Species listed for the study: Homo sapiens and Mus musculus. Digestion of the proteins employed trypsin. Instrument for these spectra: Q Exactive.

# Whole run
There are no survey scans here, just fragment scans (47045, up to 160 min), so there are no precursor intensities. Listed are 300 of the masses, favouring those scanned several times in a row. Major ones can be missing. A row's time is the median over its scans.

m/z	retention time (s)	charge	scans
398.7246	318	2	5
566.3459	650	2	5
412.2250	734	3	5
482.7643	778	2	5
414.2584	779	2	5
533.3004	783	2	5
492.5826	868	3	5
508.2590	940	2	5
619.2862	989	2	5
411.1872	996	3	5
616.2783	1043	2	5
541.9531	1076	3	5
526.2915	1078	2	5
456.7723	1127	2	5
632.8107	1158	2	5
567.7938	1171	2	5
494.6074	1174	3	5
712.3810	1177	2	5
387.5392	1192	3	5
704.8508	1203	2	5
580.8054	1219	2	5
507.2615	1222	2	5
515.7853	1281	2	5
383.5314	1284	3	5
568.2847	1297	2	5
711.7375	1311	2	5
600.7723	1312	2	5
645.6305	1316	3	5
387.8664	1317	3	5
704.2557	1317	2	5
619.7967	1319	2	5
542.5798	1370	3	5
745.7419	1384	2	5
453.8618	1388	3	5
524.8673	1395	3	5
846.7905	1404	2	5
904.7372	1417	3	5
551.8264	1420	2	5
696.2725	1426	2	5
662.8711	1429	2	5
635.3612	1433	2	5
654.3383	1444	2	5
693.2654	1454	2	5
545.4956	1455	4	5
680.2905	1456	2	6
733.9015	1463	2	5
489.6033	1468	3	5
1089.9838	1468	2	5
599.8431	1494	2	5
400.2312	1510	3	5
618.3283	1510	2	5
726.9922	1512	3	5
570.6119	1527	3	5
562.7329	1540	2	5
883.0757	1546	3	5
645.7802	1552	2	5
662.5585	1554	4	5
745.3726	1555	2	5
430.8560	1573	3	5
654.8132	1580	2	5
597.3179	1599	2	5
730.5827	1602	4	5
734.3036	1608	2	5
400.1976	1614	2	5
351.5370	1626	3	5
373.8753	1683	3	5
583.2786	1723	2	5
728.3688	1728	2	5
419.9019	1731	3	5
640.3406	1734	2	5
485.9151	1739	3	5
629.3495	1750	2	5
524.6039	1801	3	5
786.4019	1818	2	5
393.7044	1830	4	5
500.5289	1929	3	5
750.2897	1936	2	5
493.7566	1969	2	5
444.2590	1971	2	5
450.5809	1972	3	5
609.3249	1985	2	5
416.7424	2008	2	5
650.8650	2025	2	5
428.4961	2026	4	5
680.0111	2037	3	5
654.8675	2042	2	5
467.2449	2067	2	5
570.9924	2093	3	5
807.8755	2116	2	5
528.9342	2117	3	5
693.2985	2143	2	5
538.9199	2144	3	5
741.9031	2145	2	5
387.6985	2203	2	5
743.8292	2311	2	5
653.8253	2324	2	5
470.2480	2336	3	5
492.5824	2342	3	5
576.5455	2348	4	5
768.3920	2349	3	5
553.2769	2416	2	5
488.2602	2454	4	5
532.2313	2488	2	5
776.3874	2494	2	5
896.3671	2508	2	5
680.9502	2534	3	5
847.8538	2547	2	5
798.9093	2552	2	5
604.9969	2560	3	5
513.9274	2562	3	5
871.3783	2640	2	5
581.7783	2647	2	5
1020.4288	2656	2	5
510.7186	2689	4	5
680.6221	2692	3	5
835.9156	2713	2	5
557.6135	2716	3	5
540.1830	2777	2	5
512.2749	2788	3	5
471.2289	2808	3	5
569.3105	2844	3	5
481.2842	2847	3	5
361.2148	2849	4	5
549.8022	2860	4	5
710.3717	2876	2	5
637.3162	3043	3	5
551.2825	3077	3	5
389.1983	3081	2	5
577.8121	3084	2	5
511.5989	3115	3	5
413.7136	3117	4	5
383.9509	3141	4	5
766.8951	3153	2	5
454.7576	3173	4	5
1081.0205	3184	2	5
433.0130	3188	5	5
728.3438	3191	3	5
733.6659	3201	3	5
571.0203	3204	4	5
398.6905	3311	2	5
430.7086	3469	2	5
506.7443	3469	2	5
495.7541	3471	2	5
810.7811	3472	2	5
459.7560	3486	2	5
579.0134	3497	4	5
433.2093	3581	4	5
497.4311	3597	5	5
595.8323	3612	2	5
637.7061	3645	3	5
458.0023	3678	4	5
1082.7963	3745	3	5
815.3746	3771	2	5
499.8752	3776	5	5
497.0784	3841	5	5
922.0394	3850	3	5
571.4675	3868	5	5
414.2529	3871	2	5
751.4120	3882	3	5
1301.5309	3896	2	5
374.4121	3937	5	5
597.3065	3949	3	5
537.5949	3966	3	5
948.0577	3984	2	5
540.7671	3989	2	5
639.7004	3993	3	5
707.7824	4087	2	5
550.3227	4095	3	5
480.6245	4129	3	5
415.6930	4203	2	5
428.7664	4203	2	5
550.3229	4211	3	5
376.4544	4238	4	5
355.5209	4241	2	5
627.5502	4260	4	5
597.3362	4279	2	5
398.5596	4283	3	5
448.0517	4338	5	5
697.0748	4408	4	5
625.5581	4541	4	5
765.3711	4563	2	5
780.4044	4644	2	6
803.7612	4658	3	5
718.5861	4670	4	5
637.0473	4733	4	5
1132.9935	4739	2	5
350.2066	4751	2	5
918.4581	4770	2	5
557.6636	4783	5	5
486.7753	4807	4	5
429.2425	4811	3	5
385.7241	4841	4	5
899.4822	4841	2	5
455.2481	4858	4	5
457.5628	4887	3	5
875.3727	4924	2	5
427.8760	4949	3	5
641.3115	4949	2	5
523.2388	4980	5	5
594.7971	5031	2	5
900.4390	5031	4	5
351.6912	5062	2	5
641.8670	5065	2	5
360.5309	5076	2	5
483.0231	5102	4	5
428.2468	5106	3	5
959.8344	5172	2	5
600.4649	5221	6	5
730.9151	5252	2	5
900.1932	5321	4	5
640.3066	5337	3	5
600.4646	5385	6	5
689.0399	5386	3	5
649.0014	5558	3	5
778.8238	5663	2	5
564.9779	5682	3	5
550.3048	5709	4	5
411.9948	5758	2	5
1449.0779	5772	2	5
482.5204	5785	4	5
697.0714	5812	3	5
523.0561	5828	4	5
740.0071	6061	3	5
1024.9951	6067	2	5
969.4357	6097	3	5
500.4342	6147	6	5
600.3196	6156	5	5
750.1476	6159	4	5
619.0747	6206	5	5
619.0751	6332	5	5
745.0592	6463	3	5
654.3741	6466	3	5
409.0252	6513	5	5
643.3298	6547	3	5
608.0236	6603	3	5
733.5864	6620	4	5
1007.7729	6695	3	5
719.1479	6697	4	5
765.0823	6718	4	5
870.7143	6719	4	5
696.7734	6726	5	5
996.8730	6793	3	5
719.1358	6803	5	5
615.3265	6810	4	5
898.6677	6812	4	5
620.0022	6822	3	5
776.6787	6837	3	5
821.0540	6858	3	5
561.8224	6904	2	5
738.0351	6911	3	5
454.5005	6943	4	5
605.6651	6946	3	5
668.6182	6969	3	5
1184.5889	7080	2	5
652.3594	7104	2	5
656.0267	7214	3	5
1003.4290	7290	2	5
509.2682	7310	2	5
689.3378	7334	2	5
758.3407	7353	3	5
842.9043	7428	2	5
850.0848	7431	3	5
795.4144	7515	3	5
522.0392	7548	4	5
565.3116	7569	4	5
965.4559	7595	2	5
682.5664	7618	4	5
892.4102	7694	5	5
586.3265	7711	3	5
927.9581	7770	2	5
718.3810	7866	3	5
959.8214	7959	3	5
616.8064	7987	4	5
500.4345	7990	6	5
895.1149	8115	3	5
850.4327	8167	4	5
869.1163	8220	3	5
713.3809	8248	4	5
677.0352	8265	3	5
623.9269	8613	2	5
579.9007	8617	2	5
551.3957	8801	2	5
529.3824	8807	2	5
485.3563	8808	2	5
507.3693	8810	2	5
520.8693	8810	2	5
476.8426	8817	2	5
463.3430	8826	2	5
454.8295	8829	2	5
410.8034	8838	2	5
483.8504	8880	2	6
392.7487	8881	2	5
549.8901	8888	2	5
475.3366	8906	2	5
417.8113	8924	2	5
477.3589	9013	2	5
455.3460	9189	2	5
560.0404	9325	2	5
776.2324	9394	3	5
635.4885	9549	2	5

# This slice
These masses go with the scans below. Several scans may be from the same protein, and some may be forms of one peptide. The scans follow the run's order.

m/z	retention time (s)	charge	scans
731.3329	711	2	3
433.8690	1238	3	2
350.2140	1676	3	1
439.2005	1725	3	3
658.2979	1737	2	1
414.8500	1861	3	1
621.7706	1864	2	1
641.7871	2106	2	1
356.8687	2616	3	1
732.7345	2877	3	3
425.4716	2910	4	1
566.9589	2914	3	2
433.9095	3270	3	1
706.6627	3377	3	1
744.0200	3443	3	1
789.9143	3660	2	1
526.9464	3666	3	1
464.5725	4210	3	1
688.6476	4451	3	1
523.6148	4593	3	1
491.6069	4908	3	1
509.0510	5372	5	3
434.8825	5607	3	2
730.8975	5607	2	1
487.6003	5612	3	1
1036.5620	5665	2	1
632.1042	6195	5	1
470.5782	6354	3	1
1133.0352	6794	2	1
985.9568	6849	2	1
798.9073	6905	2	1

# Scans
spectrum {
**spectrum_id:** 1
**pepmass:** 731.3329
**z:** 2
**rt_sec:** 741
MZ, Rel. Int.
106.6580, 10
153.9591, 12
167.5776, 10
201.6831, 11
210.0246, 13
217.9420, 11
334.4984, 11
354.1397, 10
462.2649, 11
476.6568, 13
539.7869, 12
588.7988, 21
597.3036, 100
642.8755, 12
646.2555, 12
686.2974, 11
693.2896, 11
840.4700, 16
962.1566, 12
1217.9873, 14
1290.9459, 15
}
Ion assignments: nothing assigned
Hits: not identified

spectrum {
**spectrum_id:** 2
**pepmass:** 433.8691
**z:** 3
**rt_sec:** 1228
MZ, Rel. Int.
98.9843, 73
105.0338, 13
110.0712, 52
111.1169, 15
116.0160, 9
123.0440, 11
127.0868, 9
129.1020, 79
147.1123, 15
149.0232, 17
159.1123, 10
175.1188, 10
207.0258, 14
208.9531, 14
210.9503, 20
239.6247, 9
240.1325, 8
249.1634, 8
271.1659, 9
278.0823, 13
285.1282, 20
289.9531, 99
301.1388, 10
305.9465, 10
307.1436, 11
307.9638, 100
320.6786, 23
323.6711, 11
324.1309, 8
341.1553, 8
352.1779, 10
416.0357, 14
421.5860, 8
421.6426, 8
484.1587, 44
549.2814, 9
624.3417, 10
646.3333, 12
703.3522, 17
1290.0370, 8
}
Ion assignments:
ion	m/z
y1-H2O+	129.1020
immonium H	110.0712
b4+	484.1587
y6+	703.3522
y1+	147.1123
y5+	646.3333
y2+	307.1436
y5++	323.6711
y6++	352.1779
y4+	549.2814
b3+	324.1309
Hits:
1) HGEC(cam)IGPNKC(cam)K	almost certain
From: Nephronectin (NPNT, Q6UXI9)

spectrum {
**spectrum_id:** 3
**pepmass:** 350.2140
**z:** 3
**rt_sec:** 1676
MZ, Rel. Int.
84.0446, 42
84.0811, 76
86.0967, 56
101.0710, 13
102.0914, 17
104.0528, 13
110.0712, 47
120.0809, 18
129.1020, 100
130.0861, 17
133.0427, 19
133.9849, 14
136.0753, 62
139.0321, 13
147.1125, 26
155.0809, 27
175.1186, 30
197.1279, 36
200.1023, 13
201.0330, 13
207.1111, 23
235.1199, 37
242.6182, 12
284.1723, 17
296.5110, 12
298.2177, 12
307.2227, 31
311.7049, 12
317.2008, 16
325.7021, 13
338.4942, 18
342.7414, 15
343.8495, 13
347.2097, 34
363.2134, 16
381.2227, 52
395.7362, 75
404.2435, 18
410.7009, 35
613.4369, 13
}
Ion assignments:
ion	m/z
y1-H2O+	129.1020
immonium K-NH3	84.0811
y7-NH3++	395.7362
immonium L/I	86.0967
y3+	381.2227
immonium H	110.0712
immonium Q-NH3	84.0446
y1+	147.1125
y7++	404.2435
y1-NH3+	130.0861
y2+	284.1723
y3-H2O+	363.2134
b6-H2O++	325.7021
a1+	101.0710
Hits:
1) QLAQKVPHK	almost certain
From: U5 small nuclear ribonucleoprotein 200 kDa helicase (SNRNP200, O75643)

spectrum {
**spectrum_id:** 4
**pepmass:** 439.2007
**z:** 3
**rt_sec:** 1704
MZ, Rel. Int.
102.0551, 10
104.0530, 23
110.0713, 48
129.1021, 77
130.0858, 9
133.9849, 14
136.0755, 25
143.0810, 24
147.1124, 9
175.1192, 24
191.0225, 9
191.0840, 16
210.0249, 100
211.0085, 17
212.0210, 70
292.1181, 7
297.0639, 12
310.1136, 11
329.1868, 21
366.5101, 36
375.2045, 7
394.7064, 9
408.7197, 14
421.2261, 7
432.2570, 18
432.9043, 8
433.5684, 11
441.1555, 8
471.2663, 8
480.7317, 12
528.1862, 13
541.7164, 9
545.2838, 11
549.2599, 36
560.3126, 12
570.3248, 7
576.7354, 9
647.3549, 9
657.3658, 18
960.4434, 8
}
Ion assignments:
ion	m/z
immonium H	110.0713
y9++	549.2599
y9+++	366.5101
y1+	175.1192
immonium M	104.0530
y5++	329.1868
y5+	657.3658
y3+	432.2570
a2+	191.0840
b5+	528.1862
y8++	480.7317
y4+	560.3126
int(HGD)	310.1136
immonium E	102.0551
y6++	394.7064
int(MHGD)	441.1555
Hits:
1) SMHGDMPQKER	almost certain
From: Eukaryotic initiation factor 4A-III (EIF4A3, P38919)

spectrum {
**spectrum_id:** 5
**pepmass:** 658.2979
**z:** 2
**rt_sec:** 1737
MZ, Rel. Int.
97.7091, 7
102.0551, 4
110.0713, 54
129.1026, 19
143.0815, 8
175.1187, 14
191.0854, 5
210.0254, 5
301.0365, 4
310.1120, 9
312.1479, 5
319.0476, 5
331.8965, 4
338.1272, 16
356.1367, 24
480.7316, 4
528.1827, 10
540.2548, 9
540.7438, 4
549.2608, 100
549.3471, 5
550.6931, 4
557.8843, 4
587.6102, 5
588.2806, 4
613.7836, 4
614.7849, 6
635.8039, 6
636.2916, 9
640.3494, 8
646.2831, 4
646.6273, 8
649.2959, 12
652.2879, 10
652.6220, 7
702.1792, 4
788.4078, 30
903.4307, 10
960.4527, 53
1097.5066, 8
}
Same neutral mass as scan 4, at another charge. The peaks in common include that scan's b5+, y1+, y8++ and y9++.
Ion assignments:
ion	m/z
y9++	549.2608
immonium H	110.0713
y8+	960.4527
y6+	788.4078
b3+	356.1367
b3-H2O+	338.1272
y1+	175.1187
p-H2O++	649.2959
b5+	528.1827
y7+	903.4307
y9-H2O++	540.2548
int(HGD)	310.1120
y5-NH3+	640.3494
y9+	1097.5066
y10++	614.7849
a2+	191.0854
y9-NH3++	540.7438
y8++	480.7316
immonium E	102.0551
Hits:
1) SMHGDMPQKER	almost certain
From: Eukaryotic initiation factor 4A-III (EIF4A3, P38919)

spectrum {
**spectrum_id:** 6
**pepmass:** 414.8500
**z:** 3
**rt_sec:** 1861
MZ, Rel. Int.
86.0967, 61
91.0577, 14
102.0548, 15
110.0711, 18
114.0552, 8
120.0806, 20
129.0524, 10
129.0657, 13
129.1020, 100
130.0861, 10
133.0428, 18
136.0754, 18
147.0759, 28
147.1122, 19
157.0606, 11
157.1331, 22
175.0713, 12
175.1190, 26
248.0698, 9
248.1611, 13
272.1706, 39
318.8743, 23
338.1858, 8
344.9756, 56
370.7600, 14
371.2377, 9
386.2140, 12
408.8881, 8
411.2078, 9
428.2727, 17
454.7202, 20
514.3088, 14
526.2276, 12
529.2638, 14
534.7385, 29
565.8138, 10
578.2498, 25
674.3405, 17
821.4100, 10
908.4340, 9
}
Ion assignments:
ion	m/z
y2+	272.1706
y8++	534.7385
a2+	147.0759
y1+	175.1190
y9++	578.2498
y7++	454.7202
immonium F	120.0806
immonium C(cam)	133.0428
y5+	674.3405
y4+	514.3088
y3+	386.2140
b2+	175.0713
y8-NH3++	526.2276
b2-H2O+	157.0606
y6+	821.4100
y6++	411.2078
y7+	908.4340
Hits:
1) SSC(cam)SFC(cam)KNPR	almost certain
From: RNA-binding protein 6 (RBM6, P78332)

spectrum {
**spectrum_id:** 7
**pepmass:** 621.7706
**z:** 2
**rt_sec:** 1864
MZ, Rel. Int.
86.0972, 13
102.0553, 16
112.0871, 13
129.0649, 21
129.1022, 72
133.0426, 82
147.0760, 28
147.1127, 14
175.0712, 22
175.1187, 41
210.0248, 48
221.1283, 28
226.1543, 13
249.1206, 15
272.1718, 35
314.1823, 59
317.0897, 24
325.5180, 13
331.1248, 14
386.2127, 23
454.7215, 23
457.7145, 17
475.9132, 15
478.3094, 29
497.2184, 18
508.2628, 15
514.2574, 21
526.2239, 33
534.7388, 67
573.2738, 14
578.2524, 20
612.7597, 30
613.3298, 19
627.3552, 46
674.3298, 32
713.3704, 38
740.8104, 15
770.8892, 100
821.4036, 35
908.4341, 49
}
The same neutral mass as scan 6, in a different charge state and at about the same time. The peaks in common include scan 6's y2+, y3+, y5+, y6+, y7+, y7++, y8++ and y9++.
Ion assignments:
ion	m/z
immonium C(cam)	133.0426
y8++	534.7388
y7+	908.4341
y1+	175.1187
y6+	821.4036
y2+	272.1718
y8-NH3++	526.2239
y5+	674.3298
p-H2O++	612.7597
a2+	147.0760
b3-H2O+	317.0897
y7++	454.7215
y3+	386.2127
b2+	175.0712
y9++	578.2524
immonium R-NH3	112.0871
Hits:
1) SSC(cam)SFC(cam)KNPR	almost certain
From: RNA-binding protein 6 (RBM6, P78332)

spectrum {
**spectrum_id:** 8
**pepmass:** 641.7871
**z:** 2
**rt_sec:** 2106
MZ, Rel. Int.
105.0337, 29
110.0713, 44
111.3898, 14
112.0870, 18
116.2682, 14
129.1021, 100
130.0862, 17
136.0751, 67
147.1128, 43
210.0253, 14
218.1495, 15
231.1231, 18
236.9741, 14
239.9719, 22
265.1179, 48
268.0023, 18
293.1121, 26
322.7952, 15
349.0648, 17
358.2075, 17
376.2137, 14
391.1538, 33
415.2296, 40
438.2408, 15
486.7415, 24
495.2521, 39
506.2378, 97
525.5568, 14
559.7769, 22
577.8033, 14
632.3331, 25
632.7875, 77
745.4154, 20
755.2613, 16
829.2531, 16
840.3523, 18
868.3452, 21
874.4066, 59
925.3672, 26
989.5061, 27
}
Ion assignments:
ion	m/z
y1-H2O+	129.1021
y9++	506.2378
p-H2O++	632.7875
y8+	874.4066
immonium H	110.0713
y1+	147.1128
y4+	415.2296
b3-H2O+	391.1538
b8+	925.3672
b7+	868.3452
a7+	840.3523
y3+	358.2075
y1-NH3+	130.0862
b6+	755.2613
Hits:
1) C(pyrocam)KHGEC(cam)IGPNK	more likely than not
From: Nephronectin (NPNT, Q6UXI9), if the peptide is right

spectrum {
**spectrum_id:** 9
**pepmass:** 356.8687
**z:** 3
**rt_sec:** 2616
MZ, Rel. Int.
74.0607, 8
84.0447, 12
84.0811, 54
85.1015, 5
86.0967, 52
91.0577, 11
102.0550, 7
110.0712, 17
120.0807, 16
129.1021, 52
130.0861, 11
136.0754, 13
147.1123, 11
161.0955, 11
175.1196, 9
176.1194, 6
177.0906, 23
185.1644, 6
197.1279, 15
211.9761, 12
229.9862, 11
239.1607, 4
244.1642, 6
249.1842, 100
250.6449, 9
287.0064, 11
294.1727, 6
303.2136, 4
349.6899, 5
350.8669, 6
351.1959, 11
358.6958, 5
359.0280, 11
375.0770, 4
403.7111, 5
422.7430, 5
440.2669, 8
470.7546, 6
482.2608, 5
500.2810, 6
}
Ion assignments:
ion	m/z
immonium K-NH3	84.0811
immonium L/I	86.0967
y1-H2O+	129.1021
immonium H	110.0712
immonium F	120.0807
a2+	197.1279
a1+	84.0447
p-NH3+++	351.1959
y1-NH3+	130.0861
y1+	147.1123
y3+	440.2669
y1++	74.0607
immonium E	102.0550
y4++	294.1727
p-H2O+++	350.8669
y6++	422.7430
b4+	482.2608
y5++	358.6958
y5-H2O++	349.6899
y2+	303.2136
Hits:
1) (pyro)-QIKEFHRK	almost certain
From: Splicing factor 3A subunit 3 (SF3A3, Q12874)

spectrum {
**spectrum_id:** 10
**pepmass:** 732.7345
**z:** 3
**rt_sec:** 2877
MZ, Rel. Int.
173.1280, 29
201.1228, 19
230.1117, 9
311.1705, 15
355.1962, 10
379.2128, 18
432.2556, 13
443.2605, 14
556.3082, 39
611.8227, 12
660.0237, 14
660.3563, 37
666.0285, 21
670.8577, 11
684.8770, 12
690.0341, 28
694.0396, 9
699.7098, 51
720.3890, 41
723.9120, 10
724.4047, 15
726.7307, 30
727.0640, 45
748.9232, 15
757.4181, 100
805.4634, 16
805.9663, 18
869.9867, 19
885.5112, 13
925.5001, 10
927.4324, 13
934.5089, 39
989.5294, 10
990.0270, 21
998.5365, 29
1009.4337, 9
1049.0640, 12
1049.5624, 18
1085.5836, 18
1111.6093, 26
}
Ion assignments:
ion	m/z
y6+	757.4181
y17+++	699.7098
p-NH3+++	727.0640
b12++	720.3890
y9++	556.3082
y15++	934.5089
p-H2O+++	726.7307
a2+	173.1280
y16++	998.5365
y9+	1111.6093
y16-NH3++	990.0270
y16+++	666.0285
y14++	869.9867
b2+	201.1228
y13++ M+1	805.9663
y6++	379.2128
y17++ M+1	1049.5624
b9+	1085.5836
y13++	805.4634
y12++	748.9232
b3-H2O+	311.1705
y7++	443.2605
y7+	885.5112
y3+	432.2556
y10-H2O++	611.8227
y11++	684.8770
y17++	1049.0640
y15-H2O++	925.5001
int(KEP)	355.1962
y16-H2O++	989.5294
int(TQ)	230.1117
Hits:
1) VTQEEIKKEPEKPIDREK	almost certain
From: Histone deacetylase complex subunit SAP18 (SAP18, O00422)

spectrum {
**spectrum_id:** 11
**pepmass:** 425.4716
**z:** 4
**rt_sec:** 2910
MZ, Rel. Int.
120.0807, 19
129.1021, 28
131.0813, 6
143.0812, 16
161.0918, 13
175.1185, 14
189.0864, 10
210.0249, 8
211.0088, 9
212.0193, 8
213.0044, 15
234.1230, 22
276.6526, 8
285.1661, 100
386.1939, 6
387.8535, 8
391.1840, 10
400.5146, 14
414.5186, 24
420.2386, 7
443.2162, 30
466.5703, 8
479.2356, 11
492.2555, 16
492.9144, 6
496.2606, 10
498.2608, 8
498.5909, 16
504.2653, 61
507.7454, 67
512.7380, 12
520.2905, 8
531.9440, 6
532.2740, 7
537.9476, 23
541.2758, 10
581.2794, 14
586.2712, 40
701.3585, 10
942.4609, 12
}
Ion assignments:
ion	m/z
y4++	285.1661
y12+++	504.2653
y7++	443.2162
y13+++	537.9476
y1+	175.1185
a2+	161.0918
b6+	701.3585
b2+	189.0864
y11+++	466.5703
y4-NH3++	276.6526
y6++	386.1939
Hits:
1) STLRDQINSDHRTR	almost certain
From: Splicing factor 3A subunit 3 (SF3A3, Q12874)

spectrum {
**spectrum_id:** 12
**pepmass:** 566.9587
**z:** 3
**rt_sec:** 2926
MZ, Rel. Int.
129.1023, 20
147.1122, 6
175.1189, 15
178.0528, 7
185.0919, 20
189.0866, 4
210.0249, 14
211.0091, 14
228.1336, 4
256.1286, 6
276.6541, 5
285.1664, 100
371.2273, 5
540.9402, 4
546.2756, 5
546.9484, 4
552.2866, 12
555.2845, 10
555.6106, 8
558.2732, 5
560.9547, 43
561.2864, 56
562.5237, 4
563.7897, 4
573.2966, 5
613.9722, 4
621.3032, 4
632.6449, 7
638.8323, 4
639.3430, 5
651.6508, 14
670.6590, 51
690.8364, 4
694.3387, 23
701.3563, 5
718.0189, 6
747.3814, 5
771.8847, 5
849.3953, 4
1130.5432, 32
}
The same neutral mass as scan 11, in a different charge state and at about the same time. The peaks in common include scan 11's b2+, b6+, y1+ and y4++.
Ion assignments:
ion	m/z
y4++	285.1664
p-NH3+++	561.2864
p-H2O+++	560.9547
b10+	1130.5432
y1+	175.1189
b5-H2O+	555.2845
y12-NH3++	747.3814
b5+	573.2966
y4-NH3++	276.6541
b6+	701.3563
int(IN)	228.1336
y11-NH3++	690.8364
y9++	563.7897
y10++	621.3032
b2+	189.0866
Hits:
1) STLRDQINSDHRTR	highly likely
From: Splicing factor 3A subunit 3 (SF3A3, Q12874)

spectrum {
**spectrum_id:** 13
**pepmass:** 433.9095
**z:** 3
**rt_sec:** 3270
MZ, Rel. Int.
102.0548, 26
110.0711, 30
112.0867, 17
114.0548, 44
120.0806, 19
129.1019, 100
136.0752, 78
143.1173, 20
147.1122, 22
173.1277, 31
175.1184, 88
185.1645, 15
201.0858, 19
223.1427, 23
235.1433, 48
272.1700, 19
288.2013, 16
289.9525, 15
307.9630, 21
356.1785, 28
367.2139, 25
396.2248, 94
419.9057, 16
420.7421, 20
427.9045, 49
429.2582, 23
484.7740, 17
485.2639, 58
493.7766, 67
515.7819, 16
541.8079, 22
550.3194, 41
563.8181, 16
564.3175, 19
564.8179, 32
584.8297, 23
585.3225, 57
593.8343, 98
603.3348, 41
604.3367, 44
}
Ion assignments:
ion	m/z
y10++	593.8343
y10+++	396.2248
y1+	175.1184
y8++	493.7766
y8-NH3++	485.2639
y10-NH3++	585.3225
p-H2O+++	427.9045
b1+	114.0548
y9++	550.3194
immonium E	102.0548
y9+++	367.2139
y10-H2O++	584.8297
y7++	429.2582
y9-NH3++	541.8079
y7-NH3++	420.7421
b2+	201.0858
y8-H2O++	484.7740
immonium R-NH3	112.0867
Hits:
1) (ac)-ASLEVSRSPRR	almost certain
From: Dolichol-phosphate mannosyltransferase subunit 1 (DPM1, O60762)

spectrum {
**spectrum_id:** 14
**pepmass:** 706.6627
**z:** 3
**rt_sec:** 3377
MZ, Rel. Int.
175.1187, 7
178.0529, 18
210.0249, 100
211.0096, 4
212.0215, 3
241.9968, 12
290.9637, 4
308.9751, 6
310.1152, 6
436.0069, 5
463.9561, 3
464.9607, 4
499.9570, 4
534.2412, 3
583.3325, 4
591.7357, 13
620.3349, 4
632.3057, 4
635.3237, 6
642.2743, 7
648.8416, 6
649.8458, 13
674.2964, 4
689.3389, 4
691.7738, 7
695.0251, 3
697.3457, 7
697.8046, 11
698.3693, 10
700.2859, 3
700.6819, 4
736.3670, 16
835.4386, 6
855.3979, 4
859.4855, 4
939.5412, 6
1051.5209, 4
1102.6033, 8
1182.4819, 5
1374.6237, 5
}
Ion assignments:
ion	m/z
y6+	736.3670
b13++	642.2743
y7+	835.4386
y5+	635.3237
b9+	855.3979
y9+	1051.5209
y11++	632.3057
b11++	534.2412
Hits:
1) KSEAGHASSPDSEVTSLC(cam)QK	highly likely
From: Zinc finger CCHC domain-containing protein 8 (ZCCHC8, Q6NZY4)

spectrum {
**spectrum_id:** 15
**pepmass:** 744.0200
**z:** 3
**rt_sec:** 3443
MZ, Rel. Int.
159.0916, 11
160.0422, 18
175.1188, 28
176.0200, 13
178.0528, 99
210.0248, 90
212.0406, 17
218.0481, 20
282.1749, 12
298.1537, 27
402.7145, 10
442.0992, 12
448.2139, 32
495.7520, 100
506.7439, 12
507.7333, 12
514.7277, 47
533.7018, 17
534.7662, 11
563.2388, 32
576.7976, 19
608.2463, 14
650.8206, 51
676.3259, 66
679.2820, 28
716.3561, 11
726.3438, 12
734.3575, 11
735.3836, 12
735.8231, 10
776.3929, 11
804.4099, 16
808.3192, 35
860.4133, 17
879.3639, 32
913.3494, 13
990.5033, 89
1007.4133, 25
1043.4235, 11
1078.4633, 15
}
Ion assignments:
ion	m/z
y7+	808.3192
y8+	879.3639
y4+	448.2139
y6+	679.2820
y1+	175.1188
y9+	1007.4133
b11++	576.7976
y10+	1078.4633
y5+	608.2463
b15++	776.3929
Hits:
1) TKIKADPDGPEAQAEAC(cam)SGER	highly likely
From: H/ACA ribonucleoprotein complex subunit 2 (NHP2, Q9NX24)

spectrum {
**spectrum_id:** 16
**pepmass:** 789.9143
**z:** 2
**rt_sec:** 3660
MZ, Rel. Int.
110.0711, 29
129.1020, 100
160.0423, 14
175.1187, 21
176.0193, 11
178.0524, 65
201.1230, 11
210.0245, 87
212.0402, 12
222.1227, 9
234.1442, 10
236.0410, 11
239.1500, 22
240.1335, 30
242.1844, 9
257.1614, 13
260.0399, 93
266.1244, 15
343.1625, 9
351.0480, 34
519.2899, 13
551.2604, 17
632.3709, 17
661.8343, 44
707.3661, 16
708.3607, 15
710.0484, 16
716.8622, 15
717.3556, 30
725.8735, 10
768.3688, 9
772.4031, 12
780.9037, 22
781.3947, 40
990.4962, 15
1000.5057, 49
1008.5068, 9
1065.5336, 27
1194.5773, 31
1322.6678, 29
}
Ion assignments:
ion	m/z
y12++	661.8343
p-NH3++	781.3947
y11+	1194.5773
b2-NH3+	240.1335
y13-NH3++	717.3556
y12+	1322.6678
y10+	1065.5336
b2-H2O+	239.1500
p-H2O++	780.9037
y1+	175.1187
y6+	632.3709
y13-H2O++	716.8622
y9-H2O+	990.4962
b2+	257.1614
y5+	519.2899
y13++	725.8735
y9+	1008.5068
Hits:
1) KQKEGNFDIVSGTR	almost certain
From: Dolichol-phosphate mannosyltransferase subunit 1 (DPM1, O60762)

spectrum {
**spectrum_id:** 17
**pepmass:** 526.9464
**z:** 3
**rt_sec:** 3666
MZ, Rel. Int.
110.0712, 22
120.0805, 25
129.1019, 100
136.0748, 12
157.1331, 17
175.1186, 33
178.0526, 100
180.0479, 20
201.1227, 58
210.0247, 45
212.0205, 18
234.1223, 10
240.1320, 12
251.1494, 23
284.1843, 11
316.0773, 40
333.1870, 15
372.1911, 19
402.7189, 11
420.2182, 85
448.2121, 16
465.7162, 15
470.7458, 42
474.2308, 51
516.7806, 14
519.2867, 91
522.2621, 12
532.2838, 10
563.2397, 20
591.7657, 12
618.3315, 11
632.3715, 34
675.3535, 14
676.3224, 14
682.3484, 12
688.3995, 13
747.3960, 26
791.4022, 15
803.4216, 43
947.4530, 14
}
Same neutral mass as scan 16, at another charge and at about the same time. Recurring here: scan 16's y1+, y5+ and y6+.
Ion assignments:
ion	m/z
y5+	519.2867
y4+	420.2182
b8++	474.2308
y6+	632.3715
y1+	175.1186
y7+	747.3960
b2-H2O++	120.0805
y3+	333.1870
b8-NH3++	465.7162
b8+	947.4530
b2-NH3+	240.1320
b9-NH3++	522.2621
Hits:
1) KQKEGNFDIVSGTR	highly likely
From: Dolichol-phosphate mannosyltransferase subunit 1 (DPM1, O60762)

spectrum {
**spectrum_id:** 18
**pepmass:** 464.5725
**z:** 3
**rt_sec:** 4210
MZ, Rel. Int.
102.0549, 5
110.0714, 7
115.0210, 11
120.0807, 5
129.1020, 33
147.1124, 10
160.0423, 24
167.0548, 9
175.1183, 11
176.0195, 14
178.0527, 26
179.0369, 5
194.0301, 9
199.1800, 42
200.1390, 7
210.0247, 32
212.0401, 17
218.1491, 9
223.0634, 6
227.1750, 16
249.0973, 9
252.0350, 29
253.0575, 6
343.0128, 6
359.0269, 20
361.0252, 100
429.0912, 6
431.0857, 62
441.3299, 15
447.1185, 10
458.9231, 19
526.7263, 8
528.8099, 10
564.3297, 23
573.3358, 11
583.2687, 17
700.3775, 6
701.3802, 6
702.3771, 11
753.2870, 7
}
Ion assignments:
ion	m/z
a2+	199.1800
y1-H2O+	129.1020
y10++	583.2687
b2+	227.1750
y1+	147.1124
y2+	218.1491
y9++	526.7263
y2-H2O+	200.1390
y6+	753.2870
immonium E	102.0549
Hits:
1) LLLGNKC(cam)DMEAK	highly likely
From: Ras-related protein Rab-13 (RAB13, P51153)

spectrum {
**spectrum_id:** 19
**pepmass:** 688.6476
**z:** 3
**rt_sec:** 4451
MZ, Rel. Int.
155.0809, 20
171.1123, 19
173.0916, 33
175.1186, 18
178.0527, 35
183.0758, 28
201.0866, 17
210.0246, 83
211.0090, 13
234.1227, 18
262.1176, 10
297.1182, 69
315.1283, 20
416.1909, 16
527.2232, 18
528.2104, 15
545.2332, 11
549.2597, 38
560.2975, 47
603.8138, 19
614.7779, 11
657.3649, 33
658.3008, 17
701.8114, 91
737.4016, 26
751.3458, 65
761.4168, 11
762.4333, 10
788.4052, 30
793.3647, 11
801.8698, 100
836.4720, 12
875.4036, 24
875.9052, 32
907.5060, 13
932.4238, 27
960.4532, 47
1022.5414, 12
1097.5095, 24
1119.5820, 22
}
Against scan 5, this peptide measures about 748.34 Da heavier. Shared peaks include scan 5's y1+, y6+, y8+, y9+, y9++ and y10++.
Ion assignments:
ion	m/z
y14++	801.8698
y12++	701.8114
b3-H2O+	297.1182
y13++	751.3458
y8+	960.4532
y9++	549.2597
a2+	173.0916
y5+	657.3649
y15++ M+1	875.9052
y6+	788.4052
b2-H2O+	183.0758
y16++	932.4238
y9+	1097.5095
y15++	875.4036
b3+	315.1283
int(NF-CO)	234.1227
y1+	175.1186
b2+	201.0866
y11++	658.3008
b5-H2O+	545.2332
y10++	614.7779
int(NF)	262.1176
Hits:
1) EANFTVSSMHGDMPQKER	almost certain
From: Eukaryotic initiation factor 4A-III (EIF4A3, P38919)

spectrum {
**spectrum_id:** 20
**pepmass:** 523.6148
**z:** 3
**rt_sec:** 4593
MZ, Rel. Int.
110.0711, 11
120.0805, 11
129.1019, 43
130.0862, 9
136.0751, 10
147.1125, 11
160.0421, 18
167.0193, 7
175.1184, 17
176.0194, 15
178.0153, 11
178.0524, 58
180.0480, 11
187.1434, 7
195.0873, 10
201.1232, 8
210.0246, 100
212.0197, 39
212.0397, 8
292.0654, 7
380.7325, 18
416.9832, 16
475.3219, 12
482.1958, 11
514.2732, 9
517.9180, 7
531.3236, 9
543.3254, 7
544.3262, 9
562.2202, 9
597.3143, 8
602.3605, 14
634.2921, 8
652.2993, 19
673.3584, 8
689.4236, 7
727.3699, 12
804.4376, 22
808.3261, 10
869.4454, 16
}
Ion assignments:
ion	m/z
y1-H2O+	129.1019
y7+	804.4376
b7+	652.2993
y4+	475.3219
immonium H	110.0711
b5+	482.1958
y1+	147.1125
b2+	195.0873
y1-NH3+	130.0862
y10++	544.3262
b7-H2O+	634.2921
y6+	689.4236
Hits:
1) GHTGEIGLDDVSLKK	almost certain
From: Nephronectin (NPNT, Q6UXI9)

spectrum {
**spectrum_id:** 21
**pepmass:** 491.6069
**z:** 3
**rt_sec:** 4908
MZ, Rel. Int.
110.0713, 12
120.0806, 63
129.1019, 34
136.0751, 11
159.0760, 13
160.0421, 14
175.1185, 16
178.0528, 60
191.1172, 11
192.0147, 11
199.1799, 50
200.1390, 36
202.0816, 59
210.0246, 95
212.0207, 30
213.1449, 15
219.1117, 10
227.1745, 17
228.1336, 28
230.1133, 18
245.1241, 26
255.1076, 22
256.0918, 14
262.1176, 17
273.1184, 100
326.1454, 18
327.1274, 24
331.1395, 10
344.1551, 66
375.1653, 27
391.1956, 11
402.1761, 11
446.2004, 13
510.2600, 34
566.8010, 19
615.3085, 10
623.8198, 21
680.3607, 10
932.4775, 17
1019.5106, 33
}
Ion assignments:
ion	m/z
a2+	199.1799
y9++	510.2600
y9+	1019.5106
y11++	623.8198
y10++	566.8010
y8+	932.4775
b2+	227.1745
y1+	175.1185
y3+	391.1956
y12++	680.3607
y11-NH3++	615.3085
Hits:
1) ILNLSGNELKSER	almost certain
From: Nuclear RNA export factor 1 (NXF1, Q9UBU9)

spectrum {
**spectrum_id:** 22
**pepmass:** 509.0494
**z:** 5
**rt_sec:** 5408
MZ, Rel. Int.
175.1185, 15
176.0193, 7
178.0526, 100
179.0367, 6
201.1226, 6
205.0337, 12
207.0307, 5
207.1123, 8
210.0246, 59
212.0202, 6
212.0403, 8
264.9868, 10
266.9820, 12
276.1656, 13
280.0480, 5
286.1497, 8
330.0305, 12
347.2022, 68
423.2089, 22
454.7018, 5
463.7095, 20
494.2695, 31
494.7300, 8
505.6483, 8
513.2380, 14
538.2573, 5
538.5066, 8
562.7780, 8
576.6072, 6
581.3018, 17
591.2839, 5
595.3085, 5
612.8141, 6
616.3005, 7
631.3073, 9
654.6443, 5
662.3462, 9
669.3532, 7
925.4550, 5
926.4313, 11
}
Ion assignments:
ion	m/z
y3+	347.2022
y4+	494.2695
b3+	423.2089
b8++	463.7095
y5+	581.3018
y1+	175.1185
b9++	513.2380
y2+	276.1656
b11++	631.3073
b10++	562.7780
b2+	286.1497
p-NH3^5	505.6483
b17+++	616.3005
b8-H2O++	454.7018
y11++	591.2839
Hits:
1) ERHPGSFDVVHVKDAN(deam)GNSFATR	more likely than not
2) ERHPGSFDVVHVKDANGN(deam)SFATR	less likely
From: Small ribosomal subunit protein eS4, X isoform (RPS4X, P62701) (or a close relative)

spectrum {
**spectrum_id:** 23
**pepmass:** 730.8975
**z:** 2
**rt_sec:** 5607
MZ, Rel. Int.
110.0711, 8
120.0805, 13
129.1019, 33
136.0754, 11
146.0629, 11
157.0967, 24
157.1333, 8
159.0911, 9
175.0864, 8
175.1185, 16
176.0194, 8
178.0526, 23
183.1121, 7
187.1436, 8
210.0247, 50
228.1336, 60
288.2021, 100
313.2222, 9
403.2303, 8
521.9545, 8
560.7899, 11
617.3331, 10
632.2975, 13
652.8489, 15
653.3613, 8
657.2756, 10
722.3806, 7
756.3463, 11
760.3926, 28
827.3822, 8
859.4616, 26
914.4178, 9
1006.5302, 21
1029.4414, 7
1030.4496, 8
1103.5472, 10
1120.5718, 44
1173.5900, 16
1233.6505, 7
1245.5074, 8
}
Ion assignments:
ion	m/z
y2+	288.2021
b3+	228.1336
y9+	1120.5718
a2+	129.1019
y6+	760.3926
y7+	859.4616
b2+	157.0967
y8+	1006.5302
y1+	175.1185
b11+	1173.5900
y11++	652.8489
y5+	632.2975
immonium F	120.0805
y9++	560.7899
y9-NH3+	1103.5472
y10++	617.3331
y3+	403.2303
y10+	1233.6505
p-NH3++	722.3806
Hits:
1) GVAINFVKNDDIR	almost certain
From: Eukaryotic initiation factor 4A-III (EIF4A3, P38919)

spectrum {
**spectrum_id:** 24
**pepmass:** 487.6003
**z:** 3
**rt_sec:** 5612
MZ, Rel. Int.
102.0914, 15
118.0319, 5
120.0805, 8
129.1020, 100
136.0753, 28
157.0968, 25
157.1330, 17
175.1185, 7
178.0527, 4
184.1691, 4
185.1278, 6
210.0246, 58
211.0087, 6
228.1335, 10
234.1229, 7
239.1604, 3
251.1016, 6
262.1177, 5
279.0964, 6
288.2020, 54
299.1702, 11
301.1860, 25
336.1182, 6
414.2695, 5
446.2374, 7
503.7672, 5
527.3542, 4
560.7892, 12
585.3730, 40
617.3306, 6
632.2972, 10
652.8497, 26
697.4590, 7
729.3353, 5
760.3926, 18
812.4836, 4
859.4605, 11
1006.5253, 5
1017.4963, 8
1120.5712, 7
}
The same neutral mass as scan 23, in a different charge state and at about the same time. Shared peaks include scan 23's y5+, y6+, y7+, y8+, y9+, y9++, y10++ and y11++.
Ion assignments:
ion	m/z
a2+	129.1020
y2+	288.2020
y11++	652.8497
b2+	157.0968
y6+	760.3926
int(AI-CO)	157.1330
y9++	560.7892
y7+	859.4605
int(AIN)	299.1702
y5+	632.2972
b3+	228.1335
immonium F	120.0805
int(AINF)	446.2374
y1+	175.1185
int(NF-CO)	234.1229
y9+	1120.5712
int(AI)	185.1278
y10++	617.3306
y8+	1006.5253
int(NF)	262.1177
y8++	503.7672
Hits:
1) GVAINFVKNDDIR	almost certain
From: Eukaryotic initiation factor 4A-III (EIF4A3, P38919)
Further peaks fit a co-eluting peptide: YDGIILPGK (2+), giving b2+ 279.0964, y3+ 301.1860, b3+ 336.1182, y4+ 414.2695, y5+ 527.3542, y7+ 697.4590, y8+ 812.4836

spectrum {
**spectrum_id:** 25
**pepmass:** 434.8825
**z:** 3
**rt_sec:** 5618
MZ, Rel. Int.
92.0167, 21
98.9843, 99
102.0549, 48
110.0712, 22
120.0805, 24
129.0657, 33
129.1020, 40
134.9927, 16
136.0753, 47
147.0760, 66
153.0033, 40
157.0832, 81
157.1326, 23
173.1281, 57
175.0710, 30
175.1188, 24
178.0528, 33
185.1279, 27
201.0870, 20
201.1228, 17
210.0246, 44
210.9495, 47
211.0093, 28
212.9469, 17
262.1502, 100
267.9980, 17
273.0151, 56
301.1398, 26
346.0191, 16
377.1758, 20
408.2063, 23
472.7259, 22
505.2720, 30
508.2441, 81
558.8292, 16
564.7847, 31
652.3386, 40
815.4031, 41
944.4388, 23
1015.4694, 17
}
Ion assignments:
ion	m/z
y2+	262.1502
y8++	508.2441
a2+	147.0760
int(SL-CO)	173.1281
immonium E	102.0549
immonium Y	136.0753
y6+	815.4031
y5+	652.3386
y9++	564.7847
y4+	505.2720
b2+	175.0710
int(LA)	185.1279
y1+	175.1188
immonium F	120.0805
y6++	408.2063
y7+	944.4388
int(LA-CO)	157.1326
y7++	472.7259
y3+	377.1758
int(AE)	201.0870
int(SL)	201.1228
Hits:
1) SSLAEYFKDSR	almost certain
From: Nuclear RNA export factor 1 (NXF1, Q9UBU9)

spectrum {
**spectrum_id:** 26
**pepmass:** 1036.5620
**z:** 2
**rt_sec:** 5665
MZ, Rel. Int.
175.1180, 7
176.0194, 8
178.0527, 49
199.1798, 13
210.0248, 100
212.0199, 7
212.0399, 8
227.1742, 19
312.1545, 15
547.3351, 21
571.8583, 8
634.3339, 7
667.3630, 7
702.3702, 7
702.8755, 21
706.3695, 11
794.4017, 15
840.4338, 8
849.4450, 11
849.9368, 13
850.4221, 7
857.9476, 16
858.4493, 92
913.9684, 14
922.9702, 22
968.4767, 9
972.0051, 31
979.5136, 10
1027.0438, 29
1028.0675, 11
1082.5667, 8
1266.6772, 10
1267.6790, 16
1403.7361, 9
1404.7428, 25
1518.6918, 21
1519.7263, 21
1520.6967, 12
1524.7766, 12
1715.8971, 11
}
Ion assignments: nothing assigned
Hits: no peptide assigned

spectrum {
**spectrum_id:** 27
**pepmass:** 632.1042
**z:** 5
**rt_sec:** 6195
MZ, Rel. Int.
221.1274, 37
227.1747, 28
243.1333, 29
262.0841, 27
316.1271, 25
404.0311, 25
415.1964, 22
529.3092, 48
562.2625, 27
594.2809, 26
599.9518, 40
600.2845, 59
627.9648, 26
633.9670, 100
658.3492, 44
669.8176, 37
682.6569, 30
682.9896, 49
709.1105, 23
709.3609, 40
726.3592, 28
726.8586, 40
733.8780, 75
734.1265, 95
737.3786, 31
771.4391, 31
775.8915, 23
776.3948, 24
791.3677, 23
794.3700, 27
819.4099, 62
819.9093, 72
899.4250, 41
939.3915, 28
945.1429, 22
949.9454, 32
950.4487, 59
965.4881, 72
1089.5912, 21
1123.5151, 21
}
Ion assignments: nothing assigned
Hits: not identified

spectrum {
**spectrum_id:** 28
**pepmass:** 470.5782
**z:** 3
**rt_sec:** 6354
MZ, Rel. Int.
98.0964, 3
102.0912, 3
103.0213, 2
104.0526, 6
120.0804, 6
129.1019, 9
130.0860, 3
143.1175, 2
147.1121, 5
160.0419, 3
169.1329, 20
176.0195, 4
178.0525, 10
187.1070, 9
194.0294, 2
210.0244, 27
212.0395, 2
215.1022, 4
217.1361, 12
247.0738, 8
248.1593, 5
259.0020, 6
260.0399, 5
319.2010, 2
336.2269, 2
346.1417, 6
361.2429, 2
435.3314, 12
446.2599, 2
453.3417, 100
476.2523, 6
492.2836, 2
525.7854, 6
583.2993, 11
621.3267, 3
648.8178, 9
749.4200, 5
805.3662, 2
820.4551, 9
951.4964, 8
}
Ion assignments:
ion	m/z
a2+	217.1361
y10++	583.2993
y11++	648.8178
y7+	820.4551
y1-H2O+	129.1019
y8+	951.4964
int(MDV)	346.1417
immonium M	104.0526
y8++	476.2523
y9++	525.7854
y1+	147.1121
y2+	248.1593
y6+	749.4200
y1-NH3+	130.0860
y5+	621.3267
y4+	492.2836
y3+	361.2429
Hits:
1) LMDVMAKEMLTK	almost certain
From: Splicing factor 3A subunit 3 (SF3A3, Q12874)

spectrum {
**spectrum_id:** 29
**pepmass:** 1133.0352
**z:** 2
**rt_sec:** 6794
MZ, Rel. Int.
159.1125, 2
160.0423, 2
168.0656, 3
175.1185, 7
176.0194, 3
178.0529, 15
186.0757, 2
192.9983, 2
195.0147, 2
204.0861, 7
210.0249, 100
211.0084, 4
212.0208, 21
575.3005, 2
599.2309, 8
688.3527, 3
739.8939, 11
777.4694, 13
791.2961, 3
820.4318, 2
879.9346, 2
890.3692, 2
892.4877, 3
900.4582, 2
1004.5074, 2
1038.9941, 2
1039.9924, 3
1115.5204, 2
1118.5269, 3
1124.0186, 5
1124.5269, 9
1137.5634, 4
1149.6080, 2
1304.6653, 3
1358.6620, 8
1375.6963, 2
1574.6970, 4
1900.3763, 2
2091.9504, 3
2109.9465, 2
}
Ion assignments:
ion	m/z
y6+	777.4694
p-NH3++	1124.5269
int(PEQED)	599.2309
y11-NH3+	1358.6620
y1+	175.1185
p-H2O++	1124.0186
y7+	892.4877
b10+	791.2961
y11++	688.3527
y11+	1375.6963
b11+	890.3692
y9+	1149.6080
y8-NH3+	1004.5074
Hits:
1) (ac)-AMSSGGSGGGVPEQEDSVLFRR	highly likely
From: Survival motor neuron protein (SMN1, Q16637)

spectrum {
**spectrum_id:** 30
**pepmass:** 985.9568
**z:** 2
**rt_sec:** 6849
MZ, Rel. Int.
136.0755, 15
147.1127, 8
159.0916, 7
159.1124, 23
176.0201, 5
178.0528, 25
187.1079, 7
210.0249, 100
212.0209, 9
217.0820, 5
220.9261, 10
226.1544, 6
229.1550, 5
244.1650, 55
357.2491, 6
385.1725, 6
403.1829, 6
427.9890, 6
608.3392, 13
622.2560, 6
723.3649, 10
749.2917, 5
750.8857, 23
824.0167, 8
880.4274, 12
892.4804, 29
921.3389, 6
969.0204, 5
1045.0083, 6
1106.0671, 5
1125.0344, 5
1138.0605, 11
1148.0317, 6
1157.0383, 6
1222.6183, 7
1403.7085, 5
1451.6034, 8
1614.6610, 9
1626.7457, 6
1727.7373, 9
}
Ion assignments:
ion	m/z
y2+	244.1650
immonium Y	136.0755
b15+	1727.7373
b14+	1614.6610
y1+	147.1127
b13+	1451.6034
y11+	1222.6183
y3+	357.2491
y2-H2O+	226.1544
b8+	921.3389
b6+	749.2917
Hits:
1) C(pyrocam)KEGYQGDGLTC(cam)VYIPK	less likely
From: Nephronectin (NPNT, Q6UXI9), if the peptide is right

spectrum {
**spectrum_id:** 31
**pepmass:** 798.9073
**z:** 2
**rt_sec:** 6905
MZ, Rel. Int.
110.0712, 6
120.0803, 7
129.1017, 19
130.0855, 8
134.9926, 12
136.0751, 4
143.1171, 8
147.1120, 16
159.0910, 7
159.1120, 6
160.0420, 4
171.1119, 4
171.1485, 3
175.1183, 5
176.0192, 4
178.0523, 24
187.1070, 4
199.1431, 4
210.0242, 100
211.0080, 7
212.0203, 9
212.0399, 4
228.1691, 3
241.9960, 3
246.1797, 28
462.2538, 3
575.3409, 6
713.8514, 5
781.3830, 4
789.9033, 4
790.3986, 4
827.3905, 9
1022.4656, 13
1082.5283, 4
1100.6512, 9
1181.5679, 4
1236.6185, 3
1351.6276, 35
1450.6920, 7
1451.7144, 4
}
Ion assignments:
ion	m/z
b12+	1351.6276
y2+	246.1797
y1-H2O+	129.1017
y1+	147.1120
y1-NH3+	130.0855
b13+	1450.6920
immonium F	120.0803
immonium H	110.0712
p-H2O++ M+1	790.3986
p-H2O++	789.9033
y4+	462.2538
y2-H2O+	228.1691
Hits:
1) GTHFN(deam)FAIVFTDVK	about even
From: Histone deacetylase complex subunit SAP18 (SAP18, O00422), if the peptide is right

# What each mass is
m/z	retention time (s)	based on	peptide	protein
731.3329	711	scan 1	not assigned	-
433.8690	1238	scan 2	HGEC(cam)IGPNKC(cam)K	NPNT
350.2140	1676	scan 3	QLAQKVPHK	SNRNP200
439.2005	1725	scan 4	SMHGDMPQKER	EIF4A3
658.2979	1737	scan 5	SMHGDMPQKER	EIF4A3
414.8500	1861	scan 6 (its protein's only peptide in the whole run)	SSC(cam)SFC(cam)KNPR	RBM6 (rests on one peptide)
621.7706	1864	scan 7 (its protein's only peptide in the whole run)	SSC(cam)SFC(cam)KNPR	RBM6 (rests on one peptide)
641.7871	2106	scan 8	C(pyrocam)KHGEC(cam)IGPNK (uncertain)	NPNT, if the peptide is right
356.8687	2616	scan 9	(pyro)-QIKEFHRK	SF3A3
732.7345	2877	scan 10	VTQEEIKKEPEKPIDREK	SAP18
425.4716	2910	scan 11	STLRDQINSDHRTR	SF3A3
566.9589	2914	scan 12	STLRDQINSDHRTR	SF3A3
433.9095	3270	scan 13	(ac)-ASLEVSRSPRR	DPM1
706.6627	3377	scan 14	KSEAGHASSPDSEVTSLC(cam)QK	ZCCHC8
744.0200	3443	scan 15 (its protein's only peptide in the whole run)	TKIKADPDGPEAQAEAC(cam)SGER	NHP2 (rests on one peptide)
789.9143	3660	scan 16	KQKEGNFDIVSGTR	DPM1
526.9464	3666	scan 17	KQKEGNFDIVSGTR	DPM1
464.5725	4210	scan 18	LLLGNKC(cam)DMEAK	RAB13
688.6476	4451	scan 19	EANFTVSSMHGDMPQKER	EIF4A3
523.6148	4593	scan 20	GHTGEIGLDDVSLKK	NPNT
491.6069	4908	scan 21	ILNLSGNELKSER	NXF1
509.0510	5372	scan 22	ERHPGSFDVVHVKDAN(deam)GNSFATR (site uncertain)	RPS4X (or a close relative)
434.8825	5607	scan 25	SSLAEYFKDSR	NXF1
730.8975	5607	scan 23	GVAINFVKNDDIR	EIF4A3
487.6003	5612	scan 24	GVAINFVKNDDIR	EIF4A3
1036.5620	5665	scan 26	not assigned	-
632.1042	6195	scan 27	not assigned	-
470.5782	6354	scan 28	LMDVMAKEMLTK	SF3A3
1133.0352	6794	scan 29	(ac)-AMSSGGSGGGVPEQEDSVLFRR	SMN1
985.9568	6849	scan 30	C(pyrocam)KEGYQGDGLTC(cam)VYIPK (only a guess)	NPNT, if the peptide is right
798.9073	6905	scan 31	GTHFN(deam)FAIVFTDVK (uncertain)	SAP18, if the peptide is right

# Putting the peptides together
- Scans 2 and 20: 2 peptides of Nephronectin (NPNT, Q6UXI9). These scans cover residues 66-76 and 544-558 of its 565 residues. Scans 8 and 30 may belong here too.
- Scans 4, 5, 19, 23 and 24: 3 peptides of Eukaryotic initiation factor 4A-III (EIF4A3, P38919). These scans cover residues 299-316 and 375-387 of its 411 residues.
- Scans 9, 11, 12 and 28: 3 peptides of Splicing factor 3A subunit 3 (SF3A3, Q12874). These scans cover residues 18-29, 31-44 and 90-97 of its 501 residues.
- Scans 13, 16 and 17: 2 peptides of Dolichol-phosphate mannosyltransferase subunit 1 (DPM1, O60762). These scans cover residues 2-12 and 134-147 of its 260 residues.
- Scans 21 and 25: 2 peptides of Nuclear RNA export factor 1 (NXF1, Q9UBU9). These scans cover residues 295-307 and 430-440 of its 619 residues.